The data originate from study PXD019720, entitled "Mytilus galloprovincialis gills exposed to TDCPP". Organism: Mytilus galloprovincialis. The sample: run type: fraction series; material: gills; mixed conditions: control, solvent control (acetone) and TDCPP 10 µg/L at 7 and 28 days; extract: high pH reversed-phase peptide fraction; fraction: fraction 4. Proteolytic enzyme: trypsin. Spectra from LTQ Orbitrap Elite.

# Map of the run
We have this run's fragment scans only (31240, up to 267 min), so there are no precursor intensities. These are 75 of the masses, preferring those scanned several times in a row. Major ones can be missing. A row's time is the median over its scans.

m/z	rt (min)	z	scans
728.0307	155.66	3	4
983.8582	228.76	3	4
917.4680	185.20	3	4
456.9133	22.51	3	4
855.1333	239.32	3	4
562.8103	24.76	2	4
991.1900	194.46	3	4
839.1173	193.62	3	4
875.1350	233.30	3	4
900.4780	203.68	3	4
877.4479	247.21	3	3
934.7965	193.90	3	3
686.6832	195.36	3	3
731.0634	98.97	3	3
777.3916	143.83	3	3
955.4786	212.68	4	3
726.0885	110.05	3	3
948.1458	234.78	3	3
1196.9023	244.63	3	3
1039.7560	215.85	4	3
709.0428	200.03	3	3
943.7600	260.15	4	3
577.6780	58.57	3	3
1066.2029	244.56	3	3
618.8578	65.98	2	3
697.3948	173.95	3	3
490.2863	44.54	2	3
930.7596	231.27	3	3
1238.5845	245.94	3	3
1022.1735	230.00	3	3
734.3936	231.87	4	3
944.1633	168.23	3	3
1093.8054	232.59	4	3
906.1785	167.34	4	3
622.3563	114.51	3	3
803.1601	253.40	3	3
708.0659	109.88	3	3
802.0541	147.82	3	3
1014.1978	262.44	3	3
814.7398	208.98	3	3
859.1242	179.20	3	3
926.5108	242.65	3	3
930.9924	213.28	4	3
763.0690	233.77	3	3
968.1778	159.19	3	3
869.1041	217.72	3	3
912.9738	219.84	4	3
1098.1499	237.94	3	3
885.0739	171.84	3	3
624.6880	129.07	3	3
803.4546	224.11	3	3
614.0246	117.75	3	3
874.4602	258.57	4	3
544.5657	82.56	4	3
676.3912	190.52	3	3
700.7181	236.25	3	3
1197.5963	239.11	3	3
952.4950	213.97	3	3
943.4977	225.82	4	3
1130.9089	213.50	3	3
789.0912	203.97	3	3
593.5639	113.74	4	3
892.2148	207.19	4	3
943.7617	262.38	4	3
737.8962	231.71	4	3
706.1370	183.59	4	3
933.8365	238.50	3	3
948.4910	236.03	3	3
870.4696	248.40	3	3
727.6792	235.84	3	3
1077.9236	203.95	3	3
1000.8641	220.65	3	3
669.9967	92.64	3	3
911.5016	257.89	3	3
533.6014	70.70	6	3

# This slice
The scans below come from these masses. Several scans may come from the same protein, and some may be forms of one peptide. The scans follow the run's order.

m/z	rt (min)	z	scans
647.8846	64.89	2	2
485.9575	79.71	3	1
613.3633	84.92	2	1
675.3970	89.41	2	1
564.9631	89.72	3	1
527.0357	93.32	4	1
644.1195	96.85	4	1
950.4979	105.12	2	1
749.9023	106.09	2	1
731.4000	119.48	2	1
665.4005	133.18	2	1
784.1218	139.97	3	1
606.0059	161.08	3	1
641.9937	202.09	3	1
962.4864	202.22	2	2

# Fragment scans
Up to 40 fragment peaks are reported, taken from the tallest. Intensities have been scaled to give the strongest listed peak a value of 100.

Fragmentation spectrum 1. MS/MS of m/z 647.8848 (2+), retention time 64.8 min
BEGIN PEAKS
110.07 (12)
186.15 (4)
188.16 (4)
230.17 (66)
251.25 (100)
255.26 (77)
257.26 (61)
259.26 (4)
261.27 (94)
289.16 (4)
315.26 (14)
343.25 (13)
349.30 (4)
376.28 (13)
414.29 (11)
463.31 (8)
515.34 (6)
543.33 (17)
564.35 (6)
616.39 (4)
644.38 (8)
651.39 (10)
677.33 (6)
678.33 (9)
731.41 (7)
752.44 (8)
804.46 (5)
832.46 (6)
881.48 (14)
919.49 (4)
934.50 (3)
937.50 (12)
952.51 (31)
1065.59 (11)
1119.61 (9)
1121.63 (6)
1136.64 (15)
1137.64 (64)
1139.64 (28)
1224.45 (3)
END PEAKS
Interpreted peaks: 230.17 -> whole tag, 315.26 -> a1, 343.25 -> b1, 376.28 -> y1, 414.29 -> b2, 463.31 -> y2, 515.34 -> a3, 543.33 -> b3, 564.35 -> y3, 616.39 -> a4, 644.38 -> b4, 651.39 -> y4, 731.41 -> b5, 752.44 -> y5, 804.46 -> a6, 832.46 -> b6, 881.48 -> y6, 919.49 -> b7, 934.50 -> y7-H2O, 952.51 -> y7
Peptide matches: {"[+229.1629]-LAETSTSK[+229.1629]": "99%"}
Source protein: FHA domain-containing protein (MGAL_10B009428, A0A8B6FS94)

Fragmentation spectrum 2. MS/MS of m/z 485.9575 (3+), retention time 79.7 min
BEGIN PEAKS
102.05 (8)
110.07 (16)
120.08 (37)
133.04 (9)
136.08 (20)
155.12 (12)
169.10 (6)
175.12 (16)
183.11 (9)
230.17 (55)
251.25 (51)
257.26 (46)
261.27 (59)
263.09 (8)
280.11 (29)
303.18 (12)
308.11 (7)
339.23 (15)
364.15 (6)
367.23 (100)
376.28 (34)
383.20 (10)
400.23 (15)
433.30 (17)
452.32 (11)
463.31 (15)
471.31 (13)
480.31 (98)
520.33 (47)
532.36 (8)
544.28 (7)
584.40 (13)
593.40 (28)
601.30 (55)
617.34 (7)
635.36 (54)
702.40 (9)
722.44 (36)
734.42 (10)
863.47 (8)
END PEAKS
Interpreted peaks: 102.05 -> imm(E), 110.07 -> imm(H), 230.17 -> whole tag, 339.23 -> a1, 367.23 -> b1, 376.28 -> y1, 452.32 -> a2, 463.31 -> y2, 480.31 -> b2, 520.33 -> y3, 593.40 -> b3, 617.34 -> y4-H2O, 635.36 -> y4, 722.44 -> b4, 734.42 -> y5, 863.47 -> y6
Peptide matches: {"[+229.1629]-HLIEVDGSK[+229.1629]": "99%"}
Source protein: Sperm-associated antigen 1 (MGAL_10B075671, A0A8B6DFC3)

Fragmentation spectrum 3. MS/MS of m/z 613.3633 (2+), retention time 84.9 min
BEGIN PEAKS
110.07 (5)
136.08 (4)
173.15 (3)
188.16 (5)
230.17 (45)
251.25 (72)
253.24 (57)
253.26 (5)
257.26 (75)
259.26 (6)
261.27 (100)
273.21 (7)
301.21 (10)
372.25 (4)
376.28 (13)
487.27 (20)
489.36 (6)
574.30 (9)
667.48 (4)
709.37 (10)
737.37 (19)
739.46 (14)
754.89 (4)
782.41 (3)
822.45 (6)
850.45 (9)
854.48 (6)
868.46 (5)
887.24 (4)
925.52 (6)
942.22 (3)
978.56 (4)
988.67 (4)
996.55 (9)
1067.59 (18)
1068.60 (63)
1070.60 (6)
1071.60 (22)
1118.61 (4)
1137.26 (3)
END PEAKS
Interpreted peaks: 136.08 -> imm(Y), 230.17 -> whole tag, 273.21 -> a1, 301.21 -> b1, 372.25 -> b2, 376.28 -> y1, 487.27 -> b3, 489.36 -> y2, 574.30 -> b4, 709.37 -> a5, 737.37 -> b5, 739.46 -> y4, 822.45 -> a6, 850.45 -> b6, 854.48 -> y5, 925.52 -> y6
Peptide matches: {"[+229.1629]-AADSYLK[+229.1629]": "99%"}
Source protein: Nuclear autoantigenic sperm protein (MGAL_10B092150, A0A8B6DVF7)

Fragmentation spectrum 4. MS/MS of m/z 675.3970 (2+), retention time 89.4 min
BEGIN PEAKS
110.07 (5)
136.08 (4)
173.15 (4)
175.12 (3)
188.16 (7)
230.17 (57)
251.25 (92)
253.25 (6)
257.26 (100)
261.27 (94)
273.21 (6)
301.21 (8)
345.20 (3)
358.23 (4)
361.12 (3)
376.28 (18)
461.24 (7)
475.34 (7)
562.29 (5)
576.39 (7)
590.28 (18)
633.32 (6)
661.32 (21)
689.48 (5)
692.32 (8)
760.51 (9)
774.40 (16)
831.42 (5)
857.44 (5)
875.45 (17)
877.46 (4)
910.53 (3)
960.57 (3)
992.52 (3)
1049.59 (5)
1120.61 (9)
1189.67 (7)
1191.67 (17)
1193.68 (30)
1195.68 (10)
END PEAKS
Interpreted peaks: 230.17 -> whole tag, 273.21 -> a1, 301.21 -> b1, 361.12 -> int(C[+57.0215]EA), 376.28 -> y1, 461.24 -> b2, 475.34 -> y2, 562.29 -> a3, 576.39 -> y3, 590.28 -> b3, 633.32 -> a4, 661.32 -> b4, 689.48 -> y4, 760.51 -> y5, 774.40 -> b5, 857.44 -> b6-H2O, 875.45 -> b6, 1049.59 -> y7
Peptide matches: {"[+229.1629]-AC[+57.0215]EALTVK[+229.1629]": "99%"}
Source protein: FHA domain-containing protein (MGAL_10B009428, A0A8B6FS94)

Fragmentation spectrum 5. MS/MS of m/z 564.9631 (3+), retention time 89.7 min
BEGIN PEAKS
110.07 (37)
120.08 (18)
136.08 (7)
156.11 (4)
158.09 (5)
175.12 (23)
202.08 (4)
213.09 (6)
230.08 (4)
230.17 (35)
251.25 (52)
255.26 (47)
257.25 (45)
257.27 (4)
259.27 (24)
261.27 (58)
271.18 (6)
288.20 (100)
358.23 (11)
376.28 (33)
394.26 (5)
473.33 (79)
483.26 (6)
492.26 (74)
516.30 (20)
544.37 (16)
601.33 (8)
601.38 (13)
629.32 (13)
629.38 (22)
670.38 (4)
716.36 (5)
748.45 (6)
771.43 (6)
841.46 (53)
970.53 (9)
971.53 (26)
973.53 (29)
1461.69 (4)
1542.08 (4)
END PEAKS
Interpreted peaks: 110.07 -> imm(H), 120.08 -> imm(F), 230.17 -> whole tag, 376.28 -> y1, 473.33 -> y2, 492.26 -> b2, 544.37 -> y3, 601.33 -> a3, 629.32 -> b3, 716.36 -> b4, 748.45 -> y5
Peptide matches: {"[+229.1629]-FDHSNDGFAPK[+229.1629]": "99%"}
Source protein: Calmodulin (MGAL_10B047774, A0A8B6HRY0)
Another precursor seems to contribute: [+229.1629]-QTGIPDLR (2+), giving 175.12 -> y1, 288.20 -> y2, 516.30 -> b3, 629.38 -> b4, 670.38 -> y6, 771.43 -> y7, 841.46 -> b6

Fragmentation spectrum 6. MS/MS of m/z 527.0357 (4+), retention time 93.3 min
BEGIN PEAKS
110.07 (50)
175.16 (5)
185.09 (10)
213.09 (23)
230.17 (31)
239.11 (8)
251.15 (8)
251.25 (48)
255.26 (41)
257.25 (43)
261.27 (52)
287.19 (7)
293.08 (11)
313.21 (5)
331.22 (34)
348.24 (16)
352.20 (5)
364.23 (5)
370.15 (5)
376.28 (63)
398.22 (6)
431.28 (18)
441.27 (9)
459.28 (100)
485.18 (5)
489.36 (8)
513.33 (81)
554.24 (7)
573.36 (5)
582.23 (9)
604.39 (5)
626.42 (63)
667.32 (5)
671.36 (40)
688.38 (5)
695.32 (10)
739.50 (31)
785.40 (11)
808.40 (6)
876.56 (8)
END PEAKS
Interpreted peaks: 110.07 -> imm(H), 185.09 -> int(PD-CO), 213.09 -> int(PD), 230.17 -> whole tag, 239.11 -> int(TH), 251.15 -> int(HL), 331.22 -> b1, 352.20 -> int(THL), 364.23 -> int(HLI), 370.15 -> int(MTH), 376.28 -> y1, 431.28 -> a2, 441.27 -> b2-H2O, 459.28 -> b2, 485.18 -> int(DMTH), 513.33 -> y2, 582.23 -> int(PDMTH), 626.42 -> y3, 671.36 -> b4, 695.32 -> int(PDMTHL), 739.50 -> y4, 785.40 -> b5, 876.56 -> y5
Peptide matches: {"[+229.1629]-TQPDNPDMTHLIHK[+229.1629]": "99%"}
Source protein: Endoplasmic reticulum-Golgi intermediate compartment protein 1 (MGAL_10B013827, A0A8B6EGY2)

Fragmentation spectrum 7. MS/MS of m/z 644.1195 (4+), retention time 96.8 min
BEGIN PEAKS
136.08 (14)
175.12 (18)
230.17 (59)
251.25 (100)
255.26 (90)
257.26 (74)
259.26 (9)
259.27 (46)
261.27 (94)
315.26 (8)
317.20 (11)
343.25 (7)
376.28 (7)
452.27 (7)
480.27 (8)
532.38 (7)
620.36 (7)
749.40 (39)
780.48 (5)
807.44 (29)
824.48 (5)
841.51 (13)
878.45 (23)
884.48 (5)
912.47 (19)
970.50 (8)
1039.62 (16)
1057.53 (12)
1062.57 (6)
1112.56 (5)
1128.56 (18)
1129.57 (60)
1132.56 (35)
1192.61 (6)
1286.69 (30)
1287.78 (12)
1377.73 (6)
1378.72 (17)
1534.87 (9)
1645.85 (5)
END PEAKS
Interpreted peaks: 136.08 -> imm(Y), 175.12 -> y1, 230.17 -> whole tag, 315.26 -> a1, 343.25 -> b1, 532.38 -> y2, 620.36 -> b3, 749.40 -> b4, 824.48 -> y5-NH3, 841.51 -> y5, 878.45 -> b5, 1039.62 -> y7, 1062.57 -> b7
Peptide matches: {"[+229.1629]-IYNEELAK[+229.1629]DPTPPDK[+229.1629]R": "99%"}
Source protein: Coiled-coil domain-containing protein 181 (MGAL_10B032529, A0A8B6CN81)

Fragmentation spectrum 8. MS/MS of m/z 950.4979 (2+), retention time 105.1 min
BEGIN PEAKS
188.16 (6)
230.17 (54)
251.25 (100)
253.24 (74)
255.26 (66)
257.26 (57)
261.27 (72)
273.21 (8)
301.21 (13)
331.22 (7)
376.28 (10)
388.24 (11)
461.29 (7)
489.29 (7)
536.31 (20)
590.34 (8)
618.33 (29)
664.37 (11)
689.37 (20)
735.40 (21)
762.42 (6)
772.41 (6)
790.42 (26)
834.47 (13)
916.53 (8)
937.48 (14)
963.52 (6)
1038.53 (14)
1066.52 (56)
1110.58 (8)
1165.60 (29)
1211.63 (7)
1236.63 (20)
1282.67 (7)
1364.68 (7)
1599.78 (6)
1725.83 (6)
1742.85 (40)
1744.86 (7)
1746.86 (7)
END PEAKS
Interpreted peaks: 230.17 -> whole tag, 273.21 -> a1, 301.21 -> b1, 376.28 -> y1, 388.24 -> b2, 461.29 -> a3, 489.29 -> b3, 536.31 -> y2, 590.34 -> a4, 618.33 -> b4, 664.37 -> y3, 689.37 -> b5, 735.40 -> y4, 762.42 -> a6, 772.41 -> b6-H2O, 790.42 -> b6, 834.47 -> y5, 937.48 -> b7, 963.52 -> y6, 1038.53 -> a8, 1066.52 -> b8, 1110.58 -> y7, 1165.60 -> b9, 1211.63 -> y8, 1236.63 -> b10, 1282.67 -> y9, 1364.68 -> b11, 1599.78 -> y12
Peptide matches: {"[+229.1629]-ASTEATFEVAQC[+57.0215]K[+229.1629]": "99%"}
Source protein: Pyruvate dehydrogenase E1 component subunit alpha (MGAL_10B090288, A0A8B6BVX9)

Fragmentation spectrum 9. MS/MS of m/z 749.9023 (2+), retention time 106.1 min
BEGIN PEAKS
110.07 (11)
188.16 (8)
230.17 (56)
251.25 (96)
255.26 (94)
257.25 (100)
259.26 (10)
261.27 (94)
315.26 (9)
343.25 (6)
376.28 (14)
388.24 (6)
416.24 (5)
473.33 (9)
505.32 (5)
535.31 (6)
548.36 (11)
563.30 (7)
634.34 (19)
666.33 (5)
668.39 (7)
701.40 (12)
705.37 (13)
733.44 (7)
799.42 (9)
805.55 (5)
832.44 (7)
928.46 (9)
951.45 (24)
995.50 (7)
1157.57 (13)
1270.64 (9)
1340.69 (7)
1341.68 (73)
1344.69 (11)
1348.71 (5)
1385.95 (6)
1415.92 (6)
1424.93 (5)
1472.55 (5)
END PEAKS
Interpreted peaks: 230.17 -> whole tag, 376.28 -> y1, 388.24 -> a2, 416.24 -> b2, 535.31 -> a3, 548.36 -> y3, 563.30 -> b3, 634.34 -> b4, 951.45 -> b7
Peptide matches: {"[+229.1629]-GEFAAMDTAK[+229.1629]": "90%"}
Source protein: Calmodulin (MGAL_10B047774, A0A8B6HRY0)

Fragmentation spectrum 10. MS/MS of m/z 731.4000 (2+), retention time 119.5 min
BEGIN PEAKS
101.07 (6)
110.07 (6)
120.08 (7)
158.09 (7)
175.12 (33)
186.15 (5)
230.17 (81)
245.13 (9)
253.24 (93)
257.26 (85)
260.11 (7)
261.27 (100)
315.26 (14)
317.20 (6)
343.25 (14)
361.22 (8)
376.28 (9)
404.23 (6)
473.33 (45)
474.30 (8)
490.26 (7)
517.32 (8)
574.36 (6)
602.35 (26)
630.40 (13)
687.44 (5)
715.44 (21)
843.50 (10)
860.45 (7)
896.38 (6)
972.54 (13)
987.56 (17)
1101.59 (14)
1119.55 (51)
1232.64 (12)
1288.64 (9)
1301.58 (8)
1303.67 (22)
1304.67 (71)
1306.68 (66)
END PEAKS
Interpreted peaks: 101.07 -> imm(Q), 158.09 -> y1-NH3, 175.12 -> y1, 230.17 -> whole tag, 245.13 -> y2-NH3, 315.26 -> a1, 343.25 -> b1, 361.22 -> y3, 474.30 -> b2, 490.26 -> y4, 574.36 -> a3, 602.35 -> b3, 687.44 -> a4, 715.44 -> b4, 843.50 -> b5, 860.45 -> y7, 972.54 -> b6, 1101.59 -> b7, 1119.55 -> y9
Peptide matches: {"[+229.1629]-IMQLQEEVSR": "99%"}
Source protein: FHA domain-containing protein (MGAL_10B009428, A0A8B6FS94)

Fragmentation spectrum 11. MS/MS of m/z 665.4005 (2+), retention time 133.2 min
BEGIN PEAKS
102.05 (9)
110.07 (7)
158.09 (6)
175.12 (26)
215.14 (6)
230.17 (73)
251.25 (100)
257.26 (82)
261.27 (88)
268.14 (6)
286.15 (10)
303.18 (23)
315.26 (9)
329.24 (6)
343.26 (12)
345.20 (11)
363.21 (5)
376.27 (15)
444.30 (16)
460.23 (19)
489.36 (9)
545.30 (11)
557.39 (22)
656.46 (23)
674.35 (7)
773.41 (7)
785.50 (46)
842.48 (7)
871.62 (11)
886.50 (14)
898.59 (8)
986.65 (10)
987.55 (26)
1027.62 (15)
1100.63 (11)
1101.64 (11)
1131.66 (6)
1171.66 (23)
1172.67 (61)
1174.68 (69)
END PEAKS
Interpreted peaks: 102.05 -> imm(E), 158.09 -> y1-NH3, 175.12 -> y1, 230.17 -> whole tag, 286.15 -> y2-NH3, 303.18 -> y2, 315.26 -> a1, 343.26 -> b1, 444.30 -> b2, 545.30 -> y4, 557.39 -> b3, 656.46 -> b4, 674.35 -> y5, 773.41 -> y6, 785.50 -> b5, 886.50 -> y7, 898.59 -> b6, 987.55 -> y8, 1027.62 -> b7
Peptide matches: {"[+229.1629]-LTIVELEQR": "99%"}
Source protein: FHA domain-containing protein (MGAL_10B009428, A0A8B6FS94)

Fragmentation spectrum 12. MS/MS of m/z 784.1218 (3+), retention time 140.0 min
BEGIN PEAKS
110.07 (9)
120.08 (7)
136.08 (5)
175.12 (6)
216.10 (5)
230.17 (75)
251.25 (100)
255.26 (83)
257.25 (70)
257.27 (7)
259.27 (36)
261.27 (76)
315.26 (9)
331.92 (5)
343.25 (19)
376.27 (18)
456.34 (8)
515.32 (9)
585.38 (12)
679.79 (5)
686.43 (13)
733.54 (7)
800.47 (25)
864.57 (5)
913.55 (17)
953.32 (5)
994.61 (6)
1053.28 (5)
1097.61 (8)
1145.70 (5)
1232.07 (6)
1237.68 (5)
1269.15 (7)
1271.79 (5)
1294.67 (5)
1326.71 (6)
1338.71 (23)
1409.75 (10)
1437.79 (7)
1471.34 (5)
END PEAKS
Interpreted peaks: 230.17 -> whole tag, 315.26 -> a1, 343.25 -> b1, 376.27 -> y1, 456.34 -> b2, 585.38 -> b3, 686.43 -> b4, 733.54 -> y2, 800.47 -> b5, 864.57 -> y3, 913.55 -> b6, 994.61 -> b7-H2O, 1237.68 -> y6, 1338.71 -> y7, 1437.79 -> y8
Peptide matches: {"[+229.1629]-LLETNLVTEDEMK[+229.1629]K[+229.1629]": "99%"}
Source protein: Pyruvate dehydrogenase E1 component subunit alpha (MGAL_10B090288, A0A8B6BVX9)

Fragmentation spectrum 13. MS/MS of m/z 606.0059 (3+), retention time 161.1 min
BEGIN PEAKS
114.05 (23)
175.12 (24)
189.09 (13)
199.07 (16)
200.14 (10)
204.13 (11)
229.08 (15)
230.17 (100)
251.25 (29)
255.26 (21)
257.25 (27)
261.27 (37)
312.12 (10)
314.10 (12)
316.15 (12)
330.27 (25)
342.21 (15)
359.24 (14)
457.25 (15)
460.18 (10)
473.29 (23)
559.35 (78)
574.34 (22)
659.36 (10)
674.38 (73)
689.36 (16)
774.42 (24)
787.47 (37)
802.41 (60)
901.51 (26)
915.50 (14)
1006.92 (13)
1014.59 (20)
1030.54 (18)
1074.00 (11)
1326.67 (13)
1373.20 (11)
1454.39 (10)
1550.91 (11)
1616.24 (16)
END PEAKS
Interpreted peaks: 114.05 -> b1, 175.12 -> y1, 229.08 -> b2, 230.17 -> whole tag, 312.12 -> b3-H2O, 316.15 -> int(IDS), 342.21 -> y3-NH3, 359.24 -> y3, 473.29 -> int(DK[+229.1629]), 559.35 -> y5, 574.34 -> int(TDK[+229.1629]), 674.38 -> y6, 689.36 -> int(DTDK[+229.1629]), 774.42 -> a5, 787.47 -> y7, 802.41 -> b5, 901.51 -> y8, 915.50 -> b6, 1014.59 -> y9, 1326.67 -> b10-H2O
Peptide matches: {"[+42.0106]-ADTDK[+229.1629]LNIDSIIAR": "99%"}
Source protein: Serine/threonine-protein phosphatase (MGAL_10B033404, A0A8B6EJ43)

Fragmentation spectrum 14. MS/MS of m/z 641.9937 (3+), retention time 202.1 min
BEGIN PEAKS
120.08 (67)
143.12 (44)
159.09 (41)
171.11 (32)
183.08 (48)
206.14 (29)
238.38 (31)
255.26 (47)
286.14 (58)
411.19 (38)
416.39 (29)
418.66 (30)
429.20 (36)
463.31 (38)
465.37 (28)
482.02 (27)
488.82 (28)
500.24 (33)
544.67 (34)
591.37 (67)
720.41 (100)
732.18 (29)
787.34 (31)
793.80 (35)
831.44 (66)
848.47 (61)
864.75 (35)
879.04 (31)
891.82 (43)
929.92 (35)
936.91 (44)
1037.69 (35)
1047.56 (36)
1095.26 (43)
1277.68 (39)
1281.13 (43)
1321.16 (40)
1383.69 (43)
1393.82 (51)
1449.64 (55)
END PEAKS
Interpreted peaks: 120.08 -> imm(F), 159.09 -> imm(W), 183.08 -> b2-H2O, 286.14 -> int(GLD), 411.19 -> b4-H2O, 429.20 -> b4, 463.31 -> y2, 500.24 -> b5, 591.37 -> y3, 720.41 -> y4, 831.44 -> y5-NH3, 848.47 -> y5, 1277.68 -> y9
Peptide matches: {"[+42.0106]-TGLDAFVGSWQEQSK[+229.1629]": "99%"}
Source protein: Fatty acid-binding protein 7, brain (MGAL_10B070918, A0A8B6CDJ8)

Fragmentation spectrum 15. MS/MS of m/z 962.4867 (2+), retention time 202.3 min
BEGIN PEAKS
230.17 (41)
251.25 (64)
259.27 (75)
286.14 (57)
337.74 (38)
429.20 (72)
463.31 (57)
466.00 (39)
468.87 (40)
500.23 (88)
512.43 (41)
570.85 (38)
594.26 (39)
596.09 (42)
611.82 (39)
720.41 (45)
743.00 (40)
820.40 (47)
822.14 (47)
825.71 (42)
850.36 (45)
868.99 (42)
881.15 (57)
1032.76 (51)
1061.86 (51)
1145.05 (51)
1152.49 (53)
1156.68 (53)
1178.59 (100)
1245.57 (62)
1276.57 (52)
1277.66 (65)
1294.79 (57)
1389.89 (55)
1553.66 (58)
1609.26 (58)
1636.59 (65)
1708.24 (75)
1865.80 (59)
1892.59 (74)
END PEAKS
The same neutral mass as scan 14, at another charge and at about the same time. Recurring here: scan 14's b4, b5, y2 and y4.
Interpreted peaks: 230.17 -> whole tag, 429.20 -> b4, 463.31 -> y2, 500.23 -> b5, 720.41 -> y4, 1178.59 -> y8
Peptide matches: {"[+42.0106]-TGLDAFVGSWQEQSK[+229.1629]": "90%"}
Source protein: Fatty acid-binding protein 7, brain (MGAL_10B070918, A0A8B6CDJ8)

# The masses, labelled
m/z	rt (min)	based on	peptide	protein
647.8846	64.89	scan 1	[+229.1629]-LAETSTSK[+229.1629]	FHA domain-containing protein (A0A8B6FS94)
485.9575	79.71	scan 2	[+229.1629]-HLIEVDGSK[+229.1629]	Sperm-associated antigen 1 (A0A8B6DFC3)
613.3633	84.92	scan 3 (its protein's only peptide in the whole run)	[+229.1629]-AADSYLK[+229.1629]	Nuclear autoantigenic sperm protein (A0A8B6DVF7) (rests on one peptide)
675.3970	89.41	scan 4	[+229.1629]-AC[+57.0215]EALTVK[+229.1629]	FHA domain-containing protein (A0A8B6FS94)
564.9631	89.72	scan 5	[+229.1629]-FDHSNDGFAPK[+229.1629]	Calmodulin (A0A8B6HRY0)
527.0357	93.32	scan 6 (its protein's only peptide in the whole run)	[+229.1629]-TQPDNPDMTHLIHK[+229.1629]	Endoplasmic reticulum-Golgi intermediate compartment protein 1 (A0A8B6EGY2) (rests on one peptide)
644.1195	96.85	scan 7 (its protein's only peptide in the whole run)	[+229.1629]-IYNEELAK[+229.1629]DPTPPDK[+229.1629]R	Coiled-coil domain-containing protein 181 (A0A8B6CN81) (rests on one peptide)
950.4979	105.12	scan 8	[+229.1629]-ASTEATFEVAQC[+57.0215]K[+229.1629]	Pyruvate dehydrogenase E1 component subunit alpha (A0A8B6BVX9)
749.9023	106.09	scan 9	[+229.1629]-GEFAAMDTAK[+229.1629]	Calmodulin (A0A8B6HRY0)
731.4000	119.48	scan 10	[+229.1629]-IMQLQEEVSR	FHA domain-containing protein (A0A8B6FS94)
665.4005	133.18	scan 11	[+229.1629]-LTIVELEQR	FHA domain-containing protein (A0A8B6FS94)
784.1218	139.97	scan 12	[+229.1629]-LLETNLVTEDEMK[+229.1629]K[+229.1629]	Pyruvate dehydrogenase E1 component subunit alpha (A0A8B6BVX9)
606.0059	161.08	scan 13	[+42.0106]-ADTDK[+229.1629]LNIDSIIAR	Serine/threonine-protein phosphatase (A0A8B6EJ43)
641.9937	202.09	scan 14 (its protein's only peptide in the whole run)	[+42.0106]-TGLDAFVGSWQEQSK[+229.1629]	Fatty acid-binding protein 7, brain (A0A8B6CDJ8) (rests on one peptide)
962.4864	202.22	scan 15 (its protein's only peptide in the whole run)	[+42.0106]-TGLDAFVGSWQEQSK[+229.1629]	Fatty acid-binding protein 7, brain (A0A8B6CDJ8) (rests on one peptide)

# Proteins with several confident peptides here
- Scans 1, 4, 10 and 11: 4 peptides of FHA domain-containing protein (MGAL_10B009428, A0A8B6FS94). These scans cover residues 251-260, 570-577, 793-801 and 1218-1225 of its 1391 residues.
- Scans 5 and 9: 2 peptides of Calmodulin (MGAL_10B047774, A0A8B6HRY0). These scans cover residues 24-33 and 101-111 of its 160 residues.
- Scans 8 and 12: 2 peptides of Pyruvate dehydrogenase E1 component subunit alpha (MGAL_10B090288, A0A8B6BVX9). These scans cover residues 25-37 and 318-331 of its 384 residues.